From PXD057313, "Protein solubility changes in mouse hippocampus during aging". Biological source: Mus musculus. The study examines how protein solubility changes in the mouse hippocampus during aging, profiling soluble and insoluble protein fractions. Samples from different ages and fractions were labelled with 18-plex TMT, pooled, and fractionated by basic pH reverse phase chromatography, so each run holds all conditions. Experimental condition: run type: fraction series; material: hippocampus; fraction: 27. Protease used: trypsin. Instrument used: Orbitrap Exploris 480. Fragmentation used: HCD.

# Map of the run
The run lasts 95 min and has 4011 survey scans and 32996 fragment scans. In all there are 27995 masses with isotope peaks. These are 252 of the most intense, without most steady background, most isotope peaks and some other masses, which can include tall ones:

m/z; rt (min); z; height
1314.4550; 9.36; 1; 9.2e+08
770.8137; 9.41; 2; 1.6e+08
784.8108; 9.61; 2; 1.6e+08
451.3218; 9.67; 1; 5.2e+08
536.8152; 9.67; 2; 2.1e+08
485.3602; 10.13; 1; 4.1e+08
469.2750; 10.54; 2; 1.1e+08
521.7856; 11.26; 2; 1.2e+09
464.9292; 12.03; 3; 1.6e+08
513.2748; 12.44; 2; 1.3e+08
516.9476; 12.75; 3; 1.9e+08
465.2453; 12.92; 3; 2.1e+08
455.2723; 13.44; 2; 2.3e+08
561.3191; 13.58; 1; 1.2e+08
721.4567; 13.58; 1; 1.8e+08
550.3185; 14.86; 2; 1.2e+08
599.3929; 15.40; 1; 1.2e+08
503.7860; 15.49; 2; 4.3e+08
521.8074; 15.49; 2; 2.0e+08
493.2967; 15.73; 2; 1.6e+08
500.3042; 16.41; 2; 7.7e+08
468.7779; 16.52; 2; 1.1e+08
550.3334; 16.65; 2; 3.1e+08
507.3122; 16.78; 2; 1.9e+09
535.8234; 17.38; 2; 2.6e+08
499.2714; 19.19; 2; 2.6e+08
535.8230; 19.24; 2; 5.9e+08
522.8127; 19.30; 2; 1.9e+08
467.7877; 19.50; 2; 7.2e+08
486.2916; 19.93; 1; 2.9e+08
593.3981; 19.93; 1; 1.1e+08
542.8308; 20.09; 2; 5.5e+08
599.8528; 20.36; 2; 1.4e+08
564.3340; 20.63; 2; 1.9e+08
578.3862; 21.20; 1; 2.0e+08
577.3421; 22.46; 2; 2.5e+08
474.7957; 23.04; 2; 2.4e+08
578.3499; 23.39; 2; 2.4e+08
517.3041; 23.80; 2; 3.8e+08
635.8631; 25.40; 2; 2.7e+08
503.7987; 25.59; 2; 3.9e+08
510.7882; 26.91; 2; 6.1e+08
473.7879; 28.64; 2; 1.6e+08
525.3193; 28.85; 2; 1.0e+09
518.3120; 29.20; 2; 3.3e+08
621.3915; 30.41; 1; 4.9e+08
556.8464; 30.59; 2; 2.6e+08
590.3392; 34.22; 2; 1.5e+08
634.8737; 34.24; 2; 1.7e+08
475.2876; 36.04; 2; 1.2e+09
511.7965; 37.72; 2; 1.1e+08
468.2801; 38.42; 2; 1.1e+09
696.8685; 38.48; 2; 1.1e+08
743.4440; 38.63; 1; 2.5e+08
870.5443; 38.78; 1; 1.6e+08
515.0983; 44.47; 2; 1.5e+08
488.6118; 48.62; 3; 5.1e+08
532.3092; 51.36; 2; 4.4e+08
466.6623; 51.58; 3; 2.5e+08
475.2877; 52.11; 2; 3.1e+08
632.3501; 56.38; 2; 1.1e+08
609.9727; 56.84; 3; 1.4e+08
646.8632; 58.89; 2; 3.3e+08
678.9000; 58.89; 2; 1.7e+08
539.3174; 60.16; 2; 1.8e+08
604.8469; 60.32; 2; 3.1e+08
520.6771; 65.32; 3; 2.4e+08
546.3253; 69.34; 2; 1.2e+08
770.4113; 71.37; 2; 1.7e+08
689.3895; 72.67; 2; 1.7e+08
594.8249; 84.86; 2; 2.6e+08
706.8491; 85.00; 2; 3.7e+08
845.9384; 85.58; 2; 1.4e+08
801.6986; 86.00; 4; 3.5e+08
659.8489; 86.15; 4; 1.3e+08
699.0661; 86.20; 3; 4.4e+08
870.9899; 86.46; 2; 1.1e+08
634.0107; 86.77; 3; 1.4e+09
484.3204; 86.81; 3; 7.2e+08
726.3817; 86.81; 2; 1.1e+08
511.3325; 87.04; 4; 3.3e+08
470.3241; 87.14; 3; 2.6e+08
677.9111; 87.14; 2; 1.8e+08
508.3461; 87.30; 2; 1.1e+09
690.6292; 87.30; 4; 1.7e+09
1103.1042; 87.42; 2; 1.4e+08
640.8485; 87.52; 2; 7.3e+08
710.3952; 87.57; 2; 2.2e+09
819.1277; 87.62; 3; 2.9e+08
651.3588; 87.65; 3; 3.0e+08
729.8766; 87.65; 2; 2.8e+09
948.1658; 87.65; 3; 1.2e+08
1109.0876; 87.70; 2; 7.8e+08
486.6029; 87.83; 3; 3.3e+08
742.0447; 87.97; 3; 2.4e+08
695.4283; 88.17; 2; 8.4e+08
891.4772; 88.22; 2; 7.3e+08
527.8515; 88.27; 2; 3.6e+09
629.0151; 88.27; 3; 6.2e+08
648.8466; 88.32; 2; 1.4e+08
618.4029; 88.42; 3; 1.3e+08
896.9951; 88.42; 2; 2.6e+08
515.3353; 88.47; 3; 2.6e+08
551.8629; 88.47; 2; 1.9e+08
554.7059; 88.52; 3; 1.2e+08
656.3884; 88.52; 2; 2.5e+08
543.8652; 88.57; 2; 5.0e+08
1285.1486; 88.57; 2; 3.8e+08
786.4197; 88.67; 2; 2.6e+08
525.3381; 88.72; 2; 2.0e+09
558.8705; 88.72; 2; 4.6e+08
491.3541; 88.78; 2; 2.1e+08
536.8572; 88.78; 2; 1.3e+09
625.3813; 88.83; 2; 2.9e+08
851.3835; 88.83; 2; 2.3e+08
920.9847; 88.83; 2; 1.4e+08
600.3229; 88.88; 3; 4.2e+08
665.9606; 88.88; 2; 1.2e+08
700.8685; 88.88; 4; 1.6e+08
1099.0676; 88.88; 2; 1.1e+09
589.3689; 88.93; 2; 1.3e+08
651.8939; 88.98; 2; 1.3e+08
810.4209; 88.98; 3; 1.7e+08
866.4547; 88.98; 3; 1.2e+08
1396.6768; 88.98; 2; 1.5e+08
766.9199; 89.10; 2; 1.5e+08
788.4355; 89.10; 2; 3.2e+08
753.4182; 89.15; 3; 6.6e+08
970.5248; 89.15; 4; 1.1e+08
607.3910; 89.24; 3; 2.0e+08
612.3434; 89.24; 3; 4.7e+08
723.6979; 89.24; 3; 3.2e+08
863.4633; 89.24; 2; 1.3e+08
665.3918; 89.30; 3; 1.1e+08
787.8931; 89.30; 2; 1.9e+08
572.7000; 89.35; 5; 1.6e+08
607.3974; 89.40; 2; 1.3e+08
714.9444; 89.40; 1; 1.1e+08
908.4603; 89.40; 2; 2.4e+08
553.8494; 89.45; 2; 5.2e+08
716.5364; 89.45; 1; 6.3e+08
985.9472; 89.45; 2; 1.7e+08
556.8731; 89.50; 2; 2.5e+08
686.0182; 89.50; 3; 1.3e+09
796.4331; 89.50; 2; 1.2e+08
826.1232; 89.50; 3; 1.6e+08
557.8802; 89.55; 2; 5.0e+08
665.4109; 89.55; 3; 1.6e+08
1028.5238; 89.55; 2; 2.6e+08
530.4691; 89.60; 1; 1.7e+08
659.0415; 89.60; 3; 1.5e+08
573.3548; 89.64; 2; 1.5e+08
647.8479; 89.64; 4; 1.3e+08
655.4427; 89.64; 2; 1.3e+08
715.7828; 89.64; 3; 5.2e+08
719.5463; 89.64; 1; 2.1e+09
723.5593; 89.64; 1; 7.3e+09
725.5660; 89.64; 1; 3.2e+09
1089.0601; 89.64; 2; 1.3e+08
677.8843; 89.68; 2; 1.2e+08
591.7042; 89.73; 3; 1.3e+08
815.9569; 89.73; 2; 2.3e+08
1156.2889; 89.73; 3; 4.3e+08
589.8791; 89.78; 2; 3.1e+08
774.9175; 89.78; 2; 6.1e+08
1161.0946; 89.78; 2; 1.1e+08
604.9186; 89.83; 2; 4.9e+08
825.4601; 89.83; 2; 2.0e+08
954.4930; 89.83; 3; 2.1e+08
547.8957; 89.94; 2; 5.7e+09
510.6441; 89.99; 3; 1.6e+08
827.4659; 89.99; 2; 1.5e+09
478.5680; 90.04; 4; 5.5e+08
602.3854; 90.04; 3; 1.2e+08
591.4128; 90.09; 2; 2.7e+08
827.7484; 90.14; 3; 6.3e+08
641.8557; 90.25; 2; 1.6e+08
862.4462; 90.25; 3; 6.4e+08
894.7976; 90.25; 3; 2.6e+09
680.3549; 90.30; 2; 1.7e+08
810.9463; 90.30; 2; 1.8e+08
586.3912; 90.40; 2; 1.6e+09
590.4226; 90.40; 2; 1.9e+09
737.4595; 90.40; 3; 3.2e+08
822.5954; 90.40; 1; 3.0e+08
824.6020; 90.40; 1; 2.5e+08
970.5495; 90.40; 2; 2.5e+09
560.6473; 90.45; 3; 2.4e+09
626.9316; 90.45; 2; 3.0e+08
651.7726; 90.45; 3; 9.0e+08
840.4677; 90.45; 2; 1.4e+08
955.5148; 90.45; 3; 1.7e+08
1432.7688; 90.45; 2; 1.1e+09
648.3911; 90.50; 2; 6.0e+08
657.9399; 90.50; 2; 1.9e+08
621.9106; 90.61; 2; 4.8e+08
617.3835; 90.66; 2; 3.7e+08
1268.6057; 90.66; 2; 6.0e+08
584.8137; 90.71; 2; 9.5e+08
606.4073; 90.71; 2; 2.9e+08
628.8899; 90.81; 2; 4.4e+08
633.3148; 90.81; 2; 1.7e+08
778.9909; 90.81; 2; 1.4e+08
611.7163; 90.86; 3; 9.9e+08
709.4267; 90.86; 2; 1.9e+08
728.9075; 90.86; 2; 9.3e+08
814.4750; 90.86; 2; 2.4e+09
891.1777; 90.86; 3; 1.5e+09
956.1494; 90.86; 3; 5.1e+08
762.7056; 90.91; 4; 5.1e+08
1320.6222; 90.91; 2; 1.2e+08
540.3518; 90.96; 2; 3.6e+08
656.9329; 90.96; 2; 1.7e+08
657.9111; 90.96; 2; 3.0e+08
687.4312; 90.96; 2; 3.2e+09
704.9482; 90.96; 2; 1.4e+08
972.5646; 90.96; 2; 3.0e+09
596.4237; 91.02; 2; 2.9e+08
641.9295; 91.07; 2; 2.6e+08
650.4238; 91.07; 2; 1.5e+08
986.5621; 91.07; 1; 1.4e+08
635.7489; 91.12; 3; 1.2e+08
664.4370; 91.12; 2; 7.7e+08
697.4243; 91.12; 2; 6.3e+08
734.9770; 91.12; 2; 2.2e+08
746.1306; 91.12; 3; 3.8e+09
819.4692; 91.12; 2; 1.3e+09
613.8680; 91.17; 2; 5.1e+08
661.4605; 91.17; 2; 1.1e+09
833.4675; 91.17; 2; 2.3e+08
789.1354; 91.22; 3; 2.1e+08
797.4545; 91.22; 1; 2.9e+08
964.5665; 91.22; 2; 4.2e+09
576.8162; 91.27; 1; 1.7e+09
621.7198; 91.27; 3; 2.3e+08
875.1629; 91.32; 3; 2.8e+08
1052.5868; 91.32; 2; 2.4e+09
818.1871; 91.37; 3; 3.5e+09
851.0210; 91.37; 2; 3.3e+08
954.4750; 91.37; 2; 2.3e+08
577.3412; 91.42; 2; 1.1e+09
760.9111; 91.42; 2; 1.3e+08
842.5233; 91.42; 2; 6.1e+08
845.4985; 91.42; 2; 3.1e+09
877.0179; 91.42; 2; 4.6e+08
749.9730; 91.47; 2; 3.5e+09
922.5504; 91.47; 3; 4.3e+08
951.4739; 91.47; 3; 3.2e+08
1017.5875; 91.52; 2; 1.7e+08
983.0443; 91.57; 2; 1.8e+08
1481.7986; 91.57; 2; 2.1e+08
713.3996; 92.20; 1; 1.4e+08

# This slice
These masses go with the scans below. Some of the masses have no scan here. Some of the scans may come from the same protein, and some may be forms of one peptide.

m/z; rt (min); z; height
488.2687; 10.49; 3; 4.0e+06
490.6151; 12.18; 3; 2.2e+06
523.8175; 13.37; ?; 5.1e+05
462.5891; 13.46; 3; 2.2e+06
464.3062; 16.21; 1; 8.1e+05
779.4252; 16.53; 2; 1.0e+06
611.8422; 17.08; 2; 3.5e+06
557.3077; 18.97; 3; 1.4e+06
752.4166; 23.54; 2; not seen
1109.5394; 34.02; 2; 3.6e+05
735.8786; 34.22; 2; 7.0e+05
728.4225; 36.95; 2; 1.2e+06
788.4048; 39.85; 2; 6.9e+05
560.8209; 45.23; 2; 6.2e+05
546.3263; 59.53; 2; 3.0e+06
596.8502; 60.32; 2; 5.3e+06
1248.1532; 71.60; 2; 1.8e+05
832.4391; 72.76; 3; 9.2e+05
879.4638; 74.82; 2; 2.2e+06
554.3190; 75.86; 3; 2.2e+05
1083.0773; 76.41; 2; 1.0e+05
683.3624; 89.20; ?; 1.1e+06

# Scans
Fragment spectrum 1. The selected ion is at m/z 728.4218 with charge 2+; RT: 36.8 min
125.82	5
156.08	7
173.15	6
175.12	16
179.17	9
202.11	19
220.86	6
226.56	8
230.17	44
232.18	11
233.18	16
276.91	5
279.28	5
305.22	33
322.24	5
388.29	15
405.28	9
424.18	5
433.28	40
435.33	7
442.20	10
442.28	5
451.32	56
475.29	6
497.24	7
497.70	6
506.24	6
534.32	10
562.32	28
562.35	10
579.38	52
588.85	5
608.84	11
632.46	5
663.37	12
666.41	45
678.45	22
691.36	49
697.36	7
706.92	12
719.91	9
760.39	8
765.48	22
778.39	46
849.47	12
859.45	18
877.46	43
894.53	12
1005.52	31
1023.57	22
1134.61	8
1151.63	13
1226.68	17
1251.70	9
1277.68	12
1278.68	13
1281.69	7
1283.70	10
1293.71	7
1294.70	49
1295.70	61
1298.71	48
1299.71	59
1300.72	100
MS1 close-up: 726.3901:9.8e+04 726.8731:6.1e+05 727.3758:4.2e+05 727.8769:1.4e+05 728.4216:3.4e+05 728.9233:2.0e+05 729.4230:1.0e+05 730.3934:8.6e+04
Fragment annotation: y1 +K[TMTpro] = 451.32, y2 +Q = 579.38, y3 +V = 678.45, y4 +S = 765.48, y5 +E = 894.53, y6 +E = 1023.57, b1 +[TMTpro]-Q = 433.28, b2 +E = 562.32, b3 +E = 691.36, b4 +S = 778.39, b5 +V = 877.46, b6 +Q = 1005.52, y2-17 = 562.35, b4-18 = 760.39, b5-18 = 859.45, a1 = 405.28, a2 = 534.32, a3 = 663.37, a5 = 849.47, prec-17(2+) = 719.91, whole tag = 305.22
Suggested sequence: [TMTpro]-QEESVQK[TMTpro]
Confidence: 0.99
Competing matches: none
Protein: ATPase family AAA domain-containing protein 3A (Atad3a, Q925I1)

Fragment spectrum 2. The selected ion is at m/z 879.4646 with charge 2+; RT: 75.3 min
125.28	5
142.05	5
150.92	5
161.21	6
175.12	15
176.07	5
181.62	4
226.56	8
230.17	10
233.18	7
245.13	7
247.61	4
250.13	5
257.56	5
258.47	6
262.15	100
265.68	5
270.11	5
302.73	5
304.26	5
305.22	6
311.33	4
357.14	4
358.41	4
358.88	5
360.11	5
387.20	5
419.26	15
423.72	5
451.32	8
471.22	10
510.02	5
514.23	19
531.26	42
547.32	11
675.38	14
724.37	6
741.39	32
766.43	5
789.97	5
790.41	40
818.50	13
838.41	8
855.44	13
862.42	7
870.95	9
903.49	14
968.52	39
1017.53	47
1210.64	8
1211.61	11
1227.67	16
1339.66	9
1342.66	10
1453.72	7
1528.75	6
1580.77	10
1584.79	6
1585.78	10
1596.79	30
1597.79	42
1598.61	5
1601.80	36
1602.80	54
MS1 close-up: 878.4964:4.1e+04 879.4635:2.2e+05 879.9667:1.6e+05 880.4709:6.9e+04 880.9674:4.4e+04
Fragment annotation: y1 +R = 175.12, y2 +S = 262.15, y5 +PGD = 531.26, y7 +PL = 741.39, y8 +N = 855.44, y9 +L = 968.52, y11 +QD = 1211.61, y12 +Q = 1339.66, b1 +[TMTpro]-N = 419.26, b2 +Q = 547.32, b3 +Q = 675.38, b4 +D = 790.41, b5 +L = 903.49, b6 +N = 1017.53, b8 +PL = 1227.67, y2-17 = 245.13, y5-17 = 514.23, y7-17 = 724.37, y8-17 = 838.41, b8-17 = 1210.64, prec-17(2+) = 870.95, internal PGD = 270.11, internal PGDS = 357.14, internal QDLN = 471.22, whole tag = 305.22
Suggested sequence: [TMTpro]-NQQDLNPLPGDSR
Confidence: 0.99
Competing matches: none
Protein: Netrin receptor DCC (Dcc, P70211)

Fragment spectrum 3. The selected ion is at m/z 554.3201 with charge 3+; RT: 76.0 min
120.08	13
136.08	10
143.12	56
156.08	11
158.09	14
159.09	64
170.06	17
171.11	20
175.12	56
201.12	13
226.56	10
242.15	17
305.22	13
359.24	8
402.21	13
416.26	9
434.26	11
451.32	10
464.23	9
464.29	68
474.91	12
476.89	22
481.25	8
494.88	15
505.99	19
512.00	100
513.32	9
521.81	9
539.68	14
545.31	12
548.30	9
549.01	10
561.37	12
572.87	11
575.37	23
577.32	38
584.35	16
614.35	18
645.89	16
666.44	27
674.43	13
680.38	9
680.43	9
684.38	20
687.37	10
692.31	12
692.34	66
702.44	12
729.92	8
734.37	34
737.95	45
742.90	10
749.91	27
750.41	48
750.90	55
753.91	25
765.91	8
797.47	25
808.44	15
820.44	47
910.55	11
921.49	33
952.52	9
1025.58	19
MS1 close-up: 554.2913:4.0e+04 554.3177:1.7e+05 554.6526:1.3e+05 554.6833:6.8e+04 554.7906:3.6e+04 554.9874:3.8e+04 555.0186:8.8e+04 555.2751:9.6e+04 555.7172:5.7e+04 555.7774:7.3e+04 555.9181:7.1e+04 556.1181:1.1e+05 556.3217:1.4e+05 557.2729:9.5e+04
Fragment annotation: y1 +R = 175.12, y3 +QI = 416.26, y4 +E = 545.31, y7(2+) +IIR = 464.29, y8(2+) +D = 521.81, y10(2+) +NA = 614.35, b1 +[TMTpro]-E = 434.26, b2 +N = 548.30, b4 +AD = 734.37, b9(2+) = 687.37, y1-17 = 158.09, y5-17 = 684.38, y6-17 = 797.47, y7-17 = 910.55, y8-17 = 1025.58, whole tag = 305.22
Suggested sequence: [TMTpro]-ENADIIREQIR
Confidence: 0.99
Competing matches: none
Protein: ATPase family AAA domain-containing protein 3A (Atad3a, Q925I1)

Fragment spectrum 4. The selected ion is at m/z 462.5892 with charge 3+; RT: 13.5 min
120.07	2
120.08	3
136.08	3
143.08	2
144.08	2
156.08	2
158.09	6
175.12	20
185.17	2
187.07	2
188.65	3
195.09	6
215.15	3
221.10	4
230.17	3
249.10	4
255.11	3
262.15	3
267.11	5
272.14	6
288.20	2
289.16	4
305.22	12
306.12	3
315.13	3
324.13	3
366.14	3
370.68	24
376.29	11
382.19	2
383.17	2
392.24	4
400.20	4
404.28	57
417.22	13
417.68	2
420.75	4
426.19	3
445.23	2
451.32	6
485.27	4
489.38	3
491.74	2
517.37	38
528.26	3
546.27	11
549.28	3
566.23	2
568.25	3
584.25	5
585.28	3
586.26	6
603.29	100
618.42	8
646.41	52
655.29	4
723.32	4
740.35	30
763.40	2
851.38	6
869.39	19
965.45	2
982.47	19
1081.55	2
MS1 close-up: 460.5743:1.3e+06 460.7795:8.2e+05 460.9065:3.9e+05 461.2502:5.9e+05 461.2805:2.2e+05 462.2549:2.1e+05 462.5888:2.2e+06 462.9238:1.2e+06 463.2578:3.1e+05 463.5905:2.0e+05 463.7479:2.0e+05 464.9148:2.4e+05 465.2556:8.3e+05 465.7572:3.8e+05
Fragment annotation: y1 +R = 175.12, y2 +N = 289.16, y3 +Q = 417.22, y4 +E = 546.27, y5 +G = 603.29, y6 +H = 740.35, y6(2+) = 370.68, y7 +E = 869.39, y8 +I = 982.47, y8(2+) = 491.74, b1 +[TMTpro]-V = 404.28, b2 +I = 517.37, b3 +E = 646.41, b4(2+) +H = 392.24, b5(2+) +G = 420.75, b6(2+) +E = 485.27, y1-17 = 158.09, y2-17 = 272.14, y3-17 = 400.20, y4-18 = 528.26, y5-18 = 585.28, y5-17 = 586.26, y6-17 = 723.32, y7-18 = 851.38, y7-18(2+) = 426.19, y8-17 = 965.45, a1 = 376.29, a2 = 489.38, a3 = 618.42, internal GE = 187.07, internal HG = 195.09, internal EH-18 = 249.10, internal EH = 267.11, internal EHG-18 = 306.12, internal GEQ = 315.13, internal EHG = 324.13, whole tag = 305.22
Suggested sequence: [TMTpro]-VIEHGEQNR
Confidence: 0.99
Competing matches: none
Protein: Rho GTPase-activating protein 27 (Arhgap27, A2AB59)

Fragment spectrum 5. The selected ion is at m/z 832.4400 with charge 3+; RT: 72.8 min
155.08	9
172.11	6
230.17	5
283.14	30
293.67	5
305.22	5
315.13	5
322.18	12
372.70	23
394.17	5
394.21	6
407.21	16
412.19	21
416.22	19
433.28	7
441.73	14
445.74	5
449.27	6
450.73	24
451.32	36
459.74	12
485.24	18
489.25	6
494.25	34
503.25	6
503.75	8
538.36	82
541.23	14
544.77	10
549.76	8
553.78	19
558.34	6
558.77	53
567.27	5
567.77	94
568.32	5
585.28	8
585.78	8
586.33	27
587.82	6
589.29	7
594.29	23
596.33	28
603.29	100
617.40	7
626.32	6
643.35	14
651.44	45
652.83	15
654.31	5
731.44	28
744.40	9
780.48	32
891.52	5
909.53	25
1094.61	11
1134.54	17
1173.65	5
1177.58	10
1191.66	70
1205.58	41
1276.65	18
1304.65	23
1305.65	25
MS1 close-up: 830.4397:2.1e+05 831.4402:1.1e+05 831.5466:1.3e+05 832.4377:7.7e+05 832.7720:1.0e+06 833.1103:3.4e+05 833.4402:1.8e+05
Fragment annotation: y1 +K[TMTpro] = 451.32, y2 +S = 538.36, y3 +L = 651.44, y4 +E = 780.48, y5 +E = 909.53, y7 +GQ = 1094.61, y8 +P = 1191.66, y8(2+) = 596.33, b2 +[TMTpro]-GS = 449.27, b3 +H = 586.33, b3(2+) = 293.67, b4 +G = 643.35, b4(2+) = 322.18, b5 +T = 744.40, b5(2+) = 372.70, b6(2+) +S = 416.22, b7(2+) +S = 459.74, b8(2+) +S = 503.25, b9 +E = 1134.54, b9(2+) = 567.77, b10 +A = 1205.58, b10(2+) = 603.29, b11 +V = 1304.65, b11(2+) = 652.83, y5-18 = 891.52, y8-18 = 1173.65, y8-17(2+) = 587.82, b3-18 = 568.32, b6-18(2+) = 407.21, b7-18(2+) = 450.73, b8-18(2+) = 494.25, b9-18(2+) = 558.77, b10-18(2+) = 594.29, a3 = 558.34, a10 = 1177.58, a11 = 1276.65, internal PG = 155.08, internal PGQ = 283.14, internal GQE = 315.13, internal PGQE = 412.19, internal PGQEE = 541.23, internal PGQEEL = 654.31, whole tag = 305.22, b11 iso1 = 1305.65
Suggested sequence: [TMTpro]-GSHGTSSSEAVPGQEELSK[TMTpro]
Confidence: 0.99
Competing matches: none
Protein: Rab11 family-interacting protein 5 (Rab11fip5, Q6ZQ33)

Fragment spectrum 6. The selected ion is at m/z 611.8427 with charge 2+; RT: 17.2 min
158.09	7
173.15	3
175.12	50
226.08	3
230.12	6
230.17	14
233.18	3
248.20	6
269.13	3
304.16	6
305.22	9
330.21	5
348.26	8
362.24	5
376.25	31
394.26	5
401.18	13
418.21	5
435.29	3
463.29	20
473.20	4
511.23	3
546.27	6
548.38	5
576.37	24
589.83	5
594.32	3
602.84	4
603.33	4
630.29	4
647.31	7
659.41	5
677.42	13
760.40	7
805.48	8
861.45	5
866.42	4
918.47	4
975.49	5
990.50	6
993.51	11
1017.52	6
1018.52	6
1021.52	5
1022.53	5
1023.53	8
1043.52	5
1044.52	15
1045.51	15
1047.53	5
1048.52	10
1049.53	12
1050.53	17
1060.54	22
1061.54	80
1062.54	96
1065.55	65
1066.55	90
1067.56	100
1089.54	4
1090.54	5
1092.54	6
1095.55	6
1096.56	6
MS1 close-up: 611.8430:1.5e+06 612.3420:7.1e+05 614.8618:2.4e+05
Fragment annotation: y1 +R = 175.12, y2 +E = 304.16, y3 +N = 418.21, y4 +Q = 546.27, y5 +T = 647.31, y6 +I = 760.40, y7 +T = 861.45, b1 +[TMTpro]-G = 362.24, b2 +T = 463.29, b3 +I = 576.37, b4 +T = 677.42, b5 +Q = 805.48, y1-17 = 158.09, y3-17 = 401.18, y5-17 = 630.29, b4-18 = 659.41, a2 = 435.29, a3 = 548.38, prec-18(2+) = 602.84, prec-17(2+) = 603.33, internal TQNE = 473.20, whole tag = 305.22
Suggested sequence: [TMTpro]-GTITQNER
Confidence: 0.99
Competing matches: none
Protein: Inositol 1,4,5-trisphosphate-gated calcium channel ITPR1 (Itpr1, P11881)

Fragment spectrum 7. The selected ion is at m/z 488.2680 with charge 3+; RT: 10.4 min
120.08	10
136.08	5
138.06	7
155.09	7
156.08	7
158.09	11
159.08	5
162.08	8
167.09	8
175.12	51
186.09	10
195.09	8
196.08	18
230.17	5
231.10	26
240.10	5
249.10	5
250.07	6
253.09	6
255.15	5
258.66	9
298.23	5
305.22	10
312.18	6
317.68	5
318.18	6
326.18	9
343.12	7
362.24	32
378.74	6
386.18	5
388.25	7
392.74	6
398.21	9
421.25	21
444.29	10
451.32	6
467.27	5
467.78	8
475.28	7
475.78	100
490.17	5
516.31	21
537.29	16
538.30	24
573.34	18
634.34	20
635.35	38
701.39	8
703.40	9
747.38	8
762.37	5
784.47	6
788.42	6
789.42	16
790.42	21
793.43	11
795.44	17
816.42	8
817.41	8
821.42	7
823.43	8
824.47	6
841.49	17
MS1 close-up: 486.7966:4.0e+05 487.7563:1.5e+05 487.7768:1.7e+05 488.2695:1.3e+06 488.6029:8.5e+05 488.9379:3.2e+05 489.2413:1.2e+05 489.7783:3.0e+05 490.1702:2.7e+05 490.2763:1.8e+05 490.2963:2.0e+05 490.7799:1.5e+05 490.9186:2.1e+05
Fragment annotation: y1 +R = 175.12, y2 +H = 312.18, y4 +PQ = 537.29, y5 +P = 634.34, y5(2+) = 317.68, b1 +[TMTpro]-G = 362.24, b3 +PG = 516.31, b4 +G = 573.34, b5 +Q = 701.39, y1-17 = 158.09, whole tag = 305.22
Suggested sequence: [TMTpro]-GPGGQQPPQHR
Confidence: 0.99
Competing matches: none
Protein: Neurabin-2 (Ppp1r9b, Q6R891)

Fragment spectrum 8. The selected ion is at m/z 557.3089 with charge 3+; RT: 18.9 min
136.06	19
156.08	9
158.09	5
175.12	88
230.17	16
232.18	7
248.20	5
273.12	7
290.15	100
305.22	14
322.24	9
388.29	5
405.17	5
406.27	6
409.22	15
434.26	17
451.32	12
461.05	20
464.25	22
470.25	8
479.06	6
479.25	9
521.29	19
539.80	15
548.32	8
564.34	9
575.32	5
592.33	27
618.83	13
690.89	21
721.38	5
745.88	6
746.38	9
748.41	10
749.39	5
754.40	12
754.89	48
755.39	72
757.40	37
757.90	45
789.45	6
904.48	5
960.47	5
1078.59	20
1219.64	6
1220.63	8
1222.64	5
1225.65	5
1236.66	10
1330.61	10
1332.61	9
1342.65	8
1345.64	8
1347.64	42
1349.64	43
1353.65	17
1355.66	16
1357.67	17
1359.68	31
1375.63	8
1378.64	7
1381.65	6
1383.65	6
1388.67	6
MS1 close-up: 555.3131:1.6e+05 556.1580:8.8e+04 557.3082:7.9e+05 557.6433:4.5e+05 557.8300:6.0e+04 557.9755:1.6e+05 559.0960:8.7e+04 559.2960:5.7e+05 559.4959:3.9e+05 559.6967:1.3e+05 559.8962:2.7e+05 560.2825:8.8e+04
Fragment annotation: y1 +R = 175.12, y2 +D = 290.15, y3 +D = 405.17, y7 = 1078.59, y7(2+) = 539.80, y8(2+) +A = 575.32, y9 +S = 1236.66, y9(2+) = 618.83, b1 +[TMTpro]-E = 434.26, b2 +S = 521.29, b3 +A = 592.33, b8(2+) = 690.89, b9(2+) +D = 748.41, y1-17 = 158.09, y2-17 = 273.12, y9-17 = 1219.64, a1 = 406.27, a3 = 564.34, internal PSGK[TMTpro]D = 789.45, internal PSGK[TMTpro]DD = 904.48, whole tag = 305.22, y9-17 iso1 = 1220.63
Suggested sequence: [TMTpro]-ESAPSGK[TMTpro]DDR
Confidence: 0.99
Competing matches: none
Protein: A-kinase anchor protein 5 (Akap5, D3YVF0)

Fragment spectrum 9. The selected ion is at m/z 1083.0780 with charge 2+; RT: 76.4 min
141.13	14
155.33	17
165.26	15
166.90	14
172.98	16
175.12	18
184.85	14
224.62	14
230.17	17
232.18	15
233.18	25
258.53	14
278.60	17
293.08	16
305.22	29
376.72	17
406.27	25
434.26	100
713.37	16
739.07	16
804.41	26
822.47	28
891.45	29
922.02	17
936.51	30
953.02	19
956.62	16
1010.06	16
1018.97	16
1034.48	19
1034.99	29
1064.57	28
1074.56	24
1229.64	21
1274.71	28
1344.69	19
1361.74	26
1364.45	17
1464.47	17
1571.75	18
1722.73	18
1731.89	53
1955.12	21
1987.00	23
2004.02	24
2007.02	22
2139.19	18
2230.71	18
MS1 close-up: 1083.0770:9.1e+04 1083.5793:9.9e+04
Fragment annotation: y5 = 822.47, y6 +N = 936.51, y7 +Q = 1064.57, y9 +PI = 1274.71, y10 +S = 1361.74, y14 = 1731.89, b1 +[TMTpro]-E = 434.26, b5 = 804.41, b6 +S = 891.45, b9 +PIQ = 1229.64, b12(2+) +NK[TMTpro]E = 953.02, a1 = 406.27, prec-17(2+) = 1074.56, whole tag = 305.22
Suggested sequence: [TMTpro]-EPSGESPIQNK[TMTpro]ENAG
Confidence: 0.99
Competing matches: none
Protein: Erlin-1 (Erlin1, Q91X78)

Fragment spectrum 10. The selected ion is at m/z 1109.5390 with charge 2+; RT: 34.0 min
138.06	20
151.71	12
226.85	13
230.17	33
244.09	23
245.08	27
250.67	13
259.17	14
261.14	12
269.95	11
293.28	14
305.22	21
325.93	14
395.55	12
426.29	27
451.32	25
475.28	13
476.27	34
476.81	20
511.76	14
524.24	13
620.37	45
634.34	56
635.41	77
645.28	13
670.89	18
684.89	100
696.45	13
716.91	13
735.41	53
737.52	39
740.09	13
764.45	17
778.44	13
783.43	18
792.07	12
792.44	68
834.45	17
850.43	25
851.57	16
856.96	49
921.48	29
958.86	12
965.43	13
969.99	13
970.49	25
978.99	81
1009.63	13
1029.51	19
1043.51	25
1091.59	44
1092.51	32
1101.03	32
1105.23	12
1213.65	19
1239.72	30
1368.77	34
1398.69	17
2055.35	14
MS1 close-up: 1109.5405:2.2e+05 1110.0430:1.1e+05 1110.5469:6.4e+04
Fragment annotation: b1 +[TMTpro]-K[TMTpro] = 737.52, b2 +N = 851.57, b4 +TG = 1009.63, b6 +TE = 1239.72, b7 +E = 1368.77, b7(2+) = 684.89, b8(2+) +T = 735.41, b9(2+) +N = 792.44, b10(2+) +E = 856.96, b11(2+) +E = 921.48, b12(2+) +D = 978.99, b13(2+) +E = 1043.51, y2-18 = 244.09, y2-17 = 245.08, b9-18(2+) = 783.43, b12-18(2+) = 969.99, b12-17(2+) = 970.49, prec-17(2+) = 1101.03, whole tag = 305.22
Suggested sequence: [TMTpro]-K[TMTpro]NTGTEETNEEDEN
Confidence: 0.99
Competing matches: none
Protein: Guanylate cyclase soluble subunit beta-1 (Gucy1b1, O54865)

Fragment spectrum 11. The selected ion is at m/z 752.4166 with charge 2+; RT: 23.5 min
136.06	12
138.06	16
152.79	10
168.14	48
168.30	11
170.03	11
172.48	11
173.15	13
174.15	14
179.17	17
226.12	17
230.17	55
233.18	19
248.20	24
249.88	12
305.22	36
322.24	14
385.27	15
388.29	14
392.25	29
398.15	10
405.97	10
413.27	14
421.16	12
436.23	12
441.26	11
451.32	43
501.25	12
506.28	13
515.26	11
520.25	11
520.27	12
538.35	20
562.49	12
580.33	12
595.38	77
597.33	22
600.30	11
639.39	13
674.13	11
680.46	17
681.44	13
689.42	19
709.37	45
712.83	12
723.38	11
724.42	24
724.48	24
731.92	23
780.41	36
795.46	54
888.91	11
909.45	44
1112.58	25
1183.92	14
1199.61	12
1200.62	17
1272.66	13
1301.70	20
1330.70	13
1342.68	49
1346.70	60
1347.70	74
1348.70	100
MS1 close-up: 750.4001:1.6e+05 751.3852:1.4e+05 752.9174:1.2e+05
Fragment annotation: y1 +K[TMTpro] = 451.32, y2 +S = 538.35, y3 +G = 595.38, y4 +E = 724.42, y5 +A = 795.46, y8 +STE = 1112.58, b1 +[TMTpro]-S = 392.25, b3 +ST = 580.33, b4 +E = 709.37, b5 +A = 780.41, b6 +E = 909.45, whole tag = 305.22
Suggested sequence: [TMTpro]-SSTEAEGSK[TMTpro]
Confidence: 0.99
Competing matches: none
Protein: Alsin (Als2, Q920R0)

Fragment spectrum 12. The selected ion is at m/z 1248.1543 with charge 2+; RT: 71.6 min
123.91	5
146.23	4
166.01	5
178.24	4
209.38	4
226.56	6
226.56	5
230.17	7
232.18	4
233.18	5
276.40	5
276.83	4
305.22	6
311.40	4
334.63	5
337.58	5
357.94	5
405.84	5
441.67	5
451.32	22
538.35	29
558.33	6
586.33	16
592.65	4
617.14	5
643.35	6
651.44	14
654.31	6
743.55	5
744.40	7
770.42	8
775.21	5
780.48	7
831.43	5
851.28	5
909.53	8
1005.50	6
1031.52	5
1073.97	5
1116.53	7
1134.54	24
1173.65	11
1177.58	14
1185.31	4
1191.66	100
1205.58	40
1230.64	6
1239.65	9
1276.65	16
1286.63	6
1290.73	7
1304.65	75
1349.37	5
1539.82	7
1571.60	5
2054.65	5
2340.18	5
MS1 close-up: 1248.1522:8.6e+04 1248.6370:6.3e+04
Same neutral mass as scan 5, in a different charge state. The peaks in common include scan 5's b10, b11, y1, y2, y3, y4, y5 and y8.
Fragment annotation: y1 +K[TMTpro] = 451.32, y2 +S = 538.35, y3 +L = 651.44, y4 +E = 780.48, y5 +E = 909.53, y8 +PGQ = 1191.66, y9 +V = 1290.73, b3 +[TMTpro]-GSH = 586.33, b4 +G = 643.35, b5 +T = 744.40, b6 +S = 831.43, b8 +SS = 1005.50, b9 +E = 1134.54, b10 +A = 1205.58, b11 +V = 1304.65, y8-18 = 1173.65, b9-18 = 1116.53, b11-18 = 1286.63, a3 = 558.33, a10 = 1177.58, a11 = 1276.65, internal PGQEEL = 654.31, whole tag = 305.22
Suggested sequence: [TMTpro]-GSHGTSSSEAVPGQEELSK[TMTpro]
Confidence: 0.99
Competing matches: none
Protein: Rab11 family-interacting protein 5 (Rab11fip5, Q6ZQ33)

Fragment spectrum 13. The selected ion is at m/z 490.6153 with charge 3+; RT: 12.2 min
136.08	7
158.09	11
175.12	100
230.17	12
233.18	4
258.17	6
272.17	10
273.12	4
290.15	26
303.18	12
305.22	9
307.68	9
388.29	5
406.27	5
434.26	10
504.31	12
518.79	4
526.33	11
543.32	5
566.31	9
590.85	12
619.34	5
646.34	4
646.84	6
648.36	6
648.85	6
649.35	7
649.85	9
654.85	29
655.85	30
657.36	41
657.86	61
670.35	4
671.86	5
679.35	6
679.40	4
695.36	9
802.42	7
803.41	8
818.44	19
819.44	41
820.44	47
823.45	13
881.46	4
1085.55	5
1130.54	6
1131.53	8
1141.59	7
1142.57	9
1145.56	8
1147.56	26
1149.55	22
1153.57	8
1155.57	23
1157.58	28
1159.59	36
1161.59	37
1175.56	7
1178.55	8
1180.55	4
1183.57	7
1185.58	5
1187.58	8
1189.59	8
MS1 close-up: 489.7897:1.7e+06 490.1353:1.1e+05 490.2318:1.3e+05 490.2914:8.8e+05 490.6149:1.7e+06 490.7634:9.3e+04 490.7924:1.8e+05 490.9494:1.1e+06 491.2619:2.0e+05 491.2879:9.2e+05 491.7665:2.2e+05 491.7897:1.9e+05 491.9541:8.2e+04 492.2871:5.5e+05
Fragment annotation: y1 +R = 175.12, y2 +D = 290.15, y6(2+) = 518.79, b1 +[TMTpro]-E = 434.26, b3 +GQ = 619.34, b4(2+) +K[TMTpro] = 526.33, b5(2+) +E = 590.85, b6(2+) +D = 648.36, y1-17 = 158.09, y2-17 = 273.12, a1 = 406.27, whole tag = 305.22
Suggested sequence: [TMTpro]-EGQK[TMTpro]EDR
Confidence: 0.95
Competing matches: none
Protein: Inositol 1,4,5-trisphosphate-gated calcium channel ITPR1 (Itpr1, P11881)

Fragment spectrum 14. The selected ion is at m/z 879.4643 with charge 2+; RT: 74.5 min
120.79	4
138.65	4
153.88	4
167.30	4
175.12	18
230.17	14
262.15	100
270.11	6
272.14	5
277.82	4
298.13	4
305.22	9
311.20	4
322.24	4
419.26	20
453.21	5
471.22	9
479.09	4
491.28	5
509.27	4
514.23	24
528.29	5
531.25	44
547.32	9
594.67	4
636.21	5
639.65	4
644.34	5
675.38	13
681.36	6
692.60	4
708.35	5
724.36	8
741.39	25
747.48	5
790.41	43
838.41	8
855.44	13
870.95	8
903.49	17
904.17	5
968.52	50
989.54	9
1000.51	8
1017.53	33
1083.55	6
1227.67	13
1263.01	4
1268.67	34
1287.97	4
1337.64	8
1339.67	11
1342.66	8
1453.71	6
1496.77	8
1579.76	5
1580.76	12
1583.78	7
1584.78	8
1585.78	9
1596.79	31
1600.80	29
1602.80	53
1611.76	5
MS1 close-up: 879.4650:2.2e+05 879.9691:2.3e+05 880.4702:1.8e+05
Same precursor as scan 2. The peaks in common include scan 2's b8, y1, y2, y5, y7, y8, y9 and y12.
Fragment annotation: y1 +R = 175.12, y2 +S = 262.15, y5 +PGD = 531.25, y6 +L = 644.34, y7 +P = 741.39, y8 +N = 855.44, y9 +L = 968.52, y10 +D = 1083.55, y12 +QQ = 1339.67, b1 +[TMTpro]-N = 419.26, b2 +Q = 547.32, b3 +Q = 675.38, b4 +D = 790.41, b5 +L = 903.49, b6 +N = 1017.53, b8 +PL = 1227.67, b11 +PGD = 1496.77, y5-17 = 514.23, y7-17 = 724.36, y8-17 = 838.41, b6-17 = 1000.51, a6 = 989.54, prec-17(2+) = 870.95, internal PGD = 270.11, internal QDLN = 471.22, whole tag = 305.22
Suggested sequence: [TMTpro]-NQQDLNPLPGDSR
Confidence: 0.99
Competing matches: none
Protein: Netrin receptor DCC (Dcc, P70211)

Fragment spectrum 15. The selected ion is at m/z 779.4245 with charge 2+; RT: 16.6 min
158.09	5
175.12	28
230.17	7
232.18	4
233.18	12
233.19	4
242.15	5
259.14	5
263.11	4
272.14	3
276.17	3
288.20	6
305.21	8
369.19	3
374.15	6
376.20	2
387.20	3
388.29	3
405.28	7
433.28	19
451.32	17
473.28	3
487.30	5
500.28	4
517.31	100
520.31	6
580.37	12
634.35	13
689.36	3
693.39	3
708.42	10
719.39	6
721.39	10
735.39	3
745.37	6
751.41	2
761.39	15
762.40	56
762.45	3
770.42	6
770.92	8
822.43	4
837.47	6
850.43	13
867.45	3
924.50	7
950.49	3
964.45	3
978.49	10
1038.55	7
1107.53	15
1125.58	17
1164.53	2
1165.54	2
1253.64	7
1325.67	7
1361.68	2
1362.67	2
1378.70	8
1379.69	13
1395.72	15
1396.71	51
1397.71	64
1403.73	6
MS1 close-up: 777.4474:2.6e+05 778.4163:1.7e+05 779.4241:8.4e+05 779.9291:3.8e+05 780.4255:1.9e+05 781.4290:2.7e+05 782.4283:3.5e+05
Fragment annotation: y1 +K[TMTpro] = 451.32, y2 +E = 580.37, y3 +Q = 708.42, y4 +E = 837.47, y5 +S = 924.50, y6 +N = 1038.55, y7 +S = 1125.58, b1 +[TMTpro]-Q = 433.28, b2 +S = 520.31, b3 +N = 634.35, b4 +S = 721.39, b5 +E = 850.43, b6 +Q = 978.49, b7 +E = 1107.53, a1 = 405.28, a4 = 693.39, a5 = 822.43, a6 = 950.49, prec-18(2+) = 770.42, prec-17(2+) = 770.92, whole tag = 305.21
Suggested sequence: [TMTpro]-QSNSEQEK[TMTpro]
Confidence: 0.99
Competing matches: none
Protein: Inter-alpha-trypsin inhibitor heavy chain H5 (Itih5, Q8BJD1)

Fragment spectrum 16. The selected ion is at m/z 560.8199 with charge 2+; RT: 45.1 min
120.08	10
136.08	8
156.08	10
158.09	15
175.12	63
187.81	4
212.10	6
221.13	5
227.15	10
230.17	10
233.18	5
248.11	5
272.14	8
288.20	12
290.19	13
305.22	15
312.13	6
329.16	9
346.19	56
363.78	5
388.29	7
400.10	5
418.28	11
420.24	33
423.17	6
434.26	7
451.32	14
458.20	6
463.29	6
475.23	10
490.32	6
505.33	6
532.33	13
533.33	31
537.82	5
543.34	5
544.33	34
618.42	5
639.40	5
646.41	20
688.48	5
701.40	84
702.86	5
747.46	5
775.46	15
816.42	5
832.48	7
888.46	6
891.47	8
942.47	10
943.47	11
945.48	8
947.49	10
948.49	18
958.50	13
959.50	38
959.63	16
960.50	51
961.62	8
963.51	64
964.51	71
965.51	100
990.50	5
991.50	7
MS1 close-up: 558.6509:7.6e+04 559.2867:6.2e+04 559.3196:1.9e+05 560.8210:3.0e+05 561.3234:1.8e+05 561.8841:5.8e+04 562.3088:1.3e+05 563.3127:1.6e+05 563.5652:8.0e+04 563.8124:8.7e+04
Fragment annotation: y1 +R = 175.12, y3 +GN = 346.19, y4 +E = 475.23, y6 +LI = 701.40, b1 +[TMTpro]-D = 420.24, b2 +L = 533.33, b3 +I = 646.41, b4 +E = 775.46, b5 +G = 832.48, y1-17 = 158.09, y2-17 = 272.14, y3-17 = 329.16, y4-17 = 458.20, a2 = 505.33, a3 = 618.42, a4 = 747.46, whole tag = 305.22
Suggested sequence: [TMTpro]-DLIEGNR
Confidence: 0.99
Competing matches: none
Protein: Thioredoxin reductase 3 (Txnrd3, Q99MD6)

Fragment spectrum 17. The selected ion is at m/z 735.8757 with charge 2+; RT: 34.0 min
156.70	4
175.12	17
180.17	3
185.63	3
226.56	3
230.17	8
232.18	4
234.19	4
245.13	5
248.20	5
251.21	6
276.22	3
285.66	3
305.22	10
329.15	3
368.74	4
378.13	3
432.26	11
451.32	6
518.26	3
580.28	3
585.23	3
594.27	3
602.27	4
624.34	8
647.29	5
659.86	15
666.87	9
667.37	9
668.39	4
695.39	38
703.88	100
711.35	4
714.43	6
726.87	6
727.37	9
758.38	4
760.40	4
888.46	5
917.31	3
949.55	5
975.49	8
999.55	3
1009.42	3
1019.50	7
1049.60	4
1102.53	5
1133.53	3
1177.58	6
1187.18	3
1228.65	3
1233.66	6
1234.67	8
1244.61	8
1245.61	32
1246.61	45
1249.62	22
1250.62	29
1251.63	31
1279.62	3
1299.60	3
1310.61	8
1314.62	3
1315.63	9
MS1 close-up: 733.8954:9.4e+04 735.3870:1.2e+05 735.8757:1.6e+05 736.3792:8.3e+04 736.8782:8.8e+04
Fragment annotation: y1 +R = 175.12, y4 +AVS = 432.26, y7 +AQE = 760.40, y8 +Q = 888.46, y9 +M = 1019.50, b3 +[TMTpro]-M[Oxidation]MQ = 711.35, y2-17 = 245.13, b6-64 = 975.49, prec-64(2+) = 703.88, prec-18(2+) = 726.87, prec-17(2+) = 727.37, whole tag = 305.22
Suggested sequence: [TMTpro]-M[Oxidation]MQAQEAVSR
Confidence: 0.90
Competing matches: none
Protein: Amyloid-beta A4 precursor protein-binding family A member 1 (Apba1, B2RUJ5) (or a close relative)

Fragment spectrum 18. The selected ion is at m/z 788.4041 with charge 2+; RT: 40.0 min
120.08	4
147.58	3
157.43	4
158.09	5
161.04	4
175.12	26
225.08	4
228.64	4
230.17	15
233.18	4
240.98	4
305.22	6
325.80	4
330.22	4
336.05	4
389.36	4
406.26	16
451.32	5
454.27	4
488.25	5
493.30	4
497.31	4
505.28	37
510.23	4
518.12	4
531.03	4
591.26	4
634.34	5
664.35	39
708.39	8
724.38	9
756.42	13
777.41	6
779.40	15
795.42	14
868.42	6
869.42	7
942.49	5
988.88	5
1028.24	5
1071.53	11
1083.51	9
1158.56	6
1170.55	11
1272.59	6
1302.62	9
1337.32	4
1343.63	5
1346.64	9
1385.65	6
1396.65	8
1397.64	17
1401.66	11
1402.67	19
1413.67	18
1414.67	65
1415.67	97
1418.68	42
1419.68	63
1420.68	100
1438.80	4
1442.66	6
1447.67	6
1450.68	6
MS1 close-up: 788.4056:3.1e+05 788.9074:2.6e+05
Fragment annotation: y1 +R = 175.12, y5 = 505.28, y8 +SFE = 868.42, y10 +SQ = 1083.51, y11 +S = 1170.55, b1 +[TMTpro]-T = 406.26, b2 +S = 493.30, b4 +SQ = 708.39, b5 +S = 795.42, b6 +F = 942.49, b7 +E = 1071.53, b8 +S = 1158.56, b10 +GS = 1302.62, y1-17 = 158.09, y5-17 = 488.25, b5-18 = 777.41, prec-18(2+) = 779.40, imm(F) = 120.08, whole tag = 305.22
Suggested sequence: [TMTpro]-TSSQSFESGSVR
Confidence: 0.99
Competing matches: none
Protein: Peptide-N(4)-(N-acetyl-beta-glucosaminyl)asparagine amidase (Ngly1, Q9JI78)

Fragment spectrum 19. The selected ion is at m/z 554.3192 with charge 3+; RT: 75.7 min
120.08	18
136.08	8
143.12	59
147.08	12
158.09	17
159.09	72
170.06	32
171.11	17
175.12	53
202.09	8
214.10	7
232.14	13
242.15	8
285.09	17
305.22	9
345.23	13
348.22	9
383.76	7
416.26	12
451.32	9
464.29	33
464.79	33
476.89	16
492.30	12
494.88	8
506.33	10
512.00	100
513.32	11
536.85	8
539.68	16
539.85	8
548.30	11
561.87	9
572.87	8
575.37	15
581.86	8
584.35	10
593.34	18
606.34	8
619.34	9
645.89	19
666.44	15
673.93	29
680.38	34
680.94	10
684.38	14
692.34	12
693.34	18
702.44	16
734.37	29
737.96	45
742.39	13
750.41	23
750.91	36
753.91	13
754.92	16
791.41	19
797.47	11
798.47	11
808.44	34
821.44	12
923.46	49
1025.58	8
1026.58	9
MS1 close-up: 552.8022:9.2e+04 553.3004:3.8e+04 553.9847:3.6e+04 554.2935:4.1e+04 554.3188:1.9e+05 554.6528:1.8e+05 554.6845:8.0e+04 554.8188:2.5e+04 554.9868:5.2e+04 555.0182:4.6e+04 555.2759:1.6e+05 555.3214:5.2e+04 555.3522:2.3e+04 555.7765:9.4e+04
Same precursor as scan 3 and at about the same time. The peaks in common include scan 3's b2, b4, y1, y3 and y7(2+).
Fragment annotation: y1 +R = 175.12, y3 +QI = 416.26, y7(2+) = 464.29, b2 +[TMTpro]-EN = 548.30, b3 +A = 619.34, b4 +D = 734.37, y1-17 = 158.09, y5-17 = 684.38, y6-17 = 797.47, y8-17 = 1025.58, whole tag = 305.22, y7(2+) iso1 = 464.79, y6-17 iso1 = 798.47, y8-17 iso1 = 1026.58
Suggested sequence: [TMTpro]-ENADIIREQIR
Confidence: 0.98
Competing matches: none
Protein: ATPase family AAA domain-containing protein 3A (Atad3a, Q925I1)

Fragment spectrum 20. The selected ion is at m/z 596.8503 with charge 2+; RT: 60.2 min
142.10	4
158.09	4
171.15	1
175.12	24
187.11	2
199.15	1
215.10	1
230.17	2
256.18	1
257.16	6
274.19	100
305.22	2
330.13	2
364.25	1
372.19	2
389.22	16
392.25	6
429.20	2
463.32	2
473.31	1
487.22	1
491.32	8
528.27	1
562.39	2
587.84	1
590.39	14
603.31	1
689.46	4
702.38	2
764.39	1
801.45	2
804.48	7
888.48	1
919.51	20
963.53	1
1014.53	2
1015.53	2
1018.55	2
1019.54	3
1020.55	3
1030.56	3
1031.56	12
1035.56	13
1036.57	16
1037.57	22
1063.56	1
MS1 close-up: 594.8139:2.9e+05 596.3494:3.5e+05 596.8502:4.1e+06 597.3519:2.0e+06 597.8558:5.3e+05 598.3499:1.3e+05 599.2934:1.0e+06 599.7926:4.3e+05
Fragment annotation: y1 +R = 175.12, y2 +V = 274.19, y3 +D = 389.22, y5 +VD = 603.31, y6 +V = 702.38, y7 +V = 801.45, b1 +[TMTpro]-S = 392.25, b2 +V = 491.32, b3 +V = 590.39, b4 +V = 689.46, b5 +D = 804.48, b6 +D = 919.51, y1-17 = 158.09, y2-18 = 256.18, y2-17 = 257.16, y3-17 = 372.19, y4-17 = 487.22, b2-18 = 473.31, a1 = 364.25, a2 = 463.32, a3 = 562.39, prec-18(2+) = 587.84, internal VV-28 = 171.15, internal VD-28 = 187.11, internal VV = 199.15, internal VD = 215.10, internal VDD = 330.13, internal VVDD = 429.20, whole tag = 305.22
Suggested sequence: [TMTpro]-SVVVDDVR
Confidence: 0.99
Competing matches: none
Protein: 5-oxoprolinase (Oplah, Q8K010)

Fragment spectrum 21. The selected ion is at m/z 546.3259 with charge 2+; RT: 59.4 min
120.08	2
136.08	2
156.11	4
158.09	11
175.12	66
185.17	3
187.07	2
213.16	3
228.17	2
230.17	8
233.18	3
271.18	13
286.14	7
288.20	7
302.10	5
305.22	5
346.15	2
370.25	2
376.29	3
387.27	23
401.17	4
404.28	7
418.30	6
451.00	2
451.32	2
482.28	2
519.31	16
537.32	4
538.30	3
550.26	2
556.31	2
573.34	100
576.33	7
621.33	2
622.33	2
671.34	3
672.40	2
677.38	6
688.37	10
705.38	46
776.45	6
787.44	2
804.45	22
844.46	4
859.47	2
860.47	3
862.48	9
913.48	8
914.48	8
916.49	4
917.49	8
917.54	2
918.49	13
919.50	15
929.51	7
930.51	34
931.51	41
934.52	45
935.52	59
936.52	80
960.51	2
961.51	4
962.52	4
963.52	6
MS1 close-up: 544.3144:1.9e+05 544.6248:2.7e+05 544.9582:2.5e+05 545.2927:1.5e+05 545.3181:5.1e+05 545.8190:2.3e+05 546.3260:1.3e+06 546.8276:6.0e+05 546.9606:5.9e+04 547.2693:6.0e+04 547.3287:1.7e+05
Fragment annotation: y1 +R = 175.12, y2 +L = 288.20, y3 +V = 387.27, y5 +GE = 573.34, y6 +D = 688.37, b1 +[TMTpro]-V = 404.28, b2 +D = 519.31, b3 +G = 576.33, b4 +E = 705.38, b5 +V = 804.45, y1-17 = 158.09, y2-17 = 271.18, y3-17 = 370.25, y5-17 = 556.31, y6-17 = 671.34, a1 = 376.29, a4 = 677.38, a5 = 776.45, prec-18(2+) = 537.32, internal VL-28 = 185.17, internal GE = 187.07, internal VL = 213.16, internal GEV = 286.14, internal DGE = 302.10, internal DGEV = 401.17, whole tag = 305.22
Suggested sequence: [TMTpro]-VDGEVLR
Confidence: 0.99
Competing matches: none
Protein: Endoplasmic reticulum-Golgi intermediate compartment protein 3 (Ergic3, Q9CQE7)

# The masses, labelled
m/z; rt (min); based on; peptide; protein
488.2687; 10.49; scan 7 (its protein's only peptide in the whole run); [TMTpro]-GPGGQQPPQHR; Ppp1r9b (rests on one peptide)
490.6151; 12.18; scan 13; [TMTpro]-EGQK[TMTpro]EDR; Itpr1
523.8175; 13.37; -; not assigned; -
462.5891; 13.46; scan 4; [TMTpro]-VIEHGEQNR; Arhgap27
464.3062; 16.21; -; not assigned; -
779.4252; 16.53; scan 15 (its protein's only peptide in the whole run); [TMTpro]-QSNSEQEK[TMTpro]; Itih5 (rests on one peptide)
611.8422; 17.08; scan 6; [TMTpro]-GTITQNER; Itpr1
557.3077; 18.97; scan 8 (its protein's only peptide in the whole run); [TMTpro]-ESAPSGK[TMTpro]DDR; Akap5 (rests on one peptide)
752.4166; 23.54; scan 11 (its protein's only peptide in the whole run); [TMTpro]-SSTEAEGSK[TMTpro]; Als2 (rests on one peptide)
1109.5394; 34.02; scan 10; [TMTpro]-K[TMTpro]NTGTEETNEEDEN; Gucy1b1
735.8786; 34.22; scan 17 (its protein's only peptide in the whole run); [TMTpro]-M[Oxidation]MQAQEAVSR; Apba1 (or a close relative) (rests on one peptide)
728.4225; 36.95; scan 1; [TMTpro]-QEESVQK[TMTpro]; Atad3a
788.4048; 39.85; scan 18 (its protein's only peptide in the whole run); [TMTpro]-TSSQSFESGSVR; Ngly1 (rests on one peptide)
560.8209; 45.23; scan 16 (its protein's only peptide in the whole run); [TMTpro]-DLIEGNR; Txnrd3 (rests on one peptide)
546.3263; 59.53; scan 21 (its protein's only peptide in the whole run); [TMTpro]-VDGEVLR; Ergic3 (rests on one peptide)
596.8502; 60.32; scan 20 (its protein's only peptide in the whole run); [TMTpro]-SVVVDDVR; Oplah (rests on one peptide)
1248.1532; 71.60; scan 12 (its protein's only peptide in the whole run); [TMTpro]-GSHGTSSSEAVPGQEELSK[TMTpro]; Rab11fip5 (rests on one peptide)
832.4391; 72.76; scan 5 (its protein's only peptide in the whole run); [TMTpro]-GSHGTSSSEAVPGQEELSK[TMTpro]; Rab11fip5 (rests on one peptide)
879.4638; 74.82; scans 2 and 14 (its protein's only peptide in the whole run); [TMTpro]-NQQDLNPLPGDSR; Dcc (rests on one peptide)
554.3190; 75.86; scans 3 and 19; [TMTpro]-ENADIIREQIR; Atad3a
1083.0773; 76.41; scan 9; [TMTpro]-EPSGESPIQNK[TMTpro]ENAG; Erlin1
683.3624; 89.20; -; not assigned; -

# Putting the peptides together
- Scans 1, 3 and 19: 2 peptides of ATPase family AAA domain-containing protein 3A (Atad3a, Q925I1). These scans cover residues 158-164 and 201-211 of its 591 residues.
- Scans 6 and 13: 2 peptides of Inositol 1,4,5-trisphosphate-gated calcium channel ITPR1 (Itpr1, P11881). These scans cover residues 463-470 and 721-727 of its 2749 residues.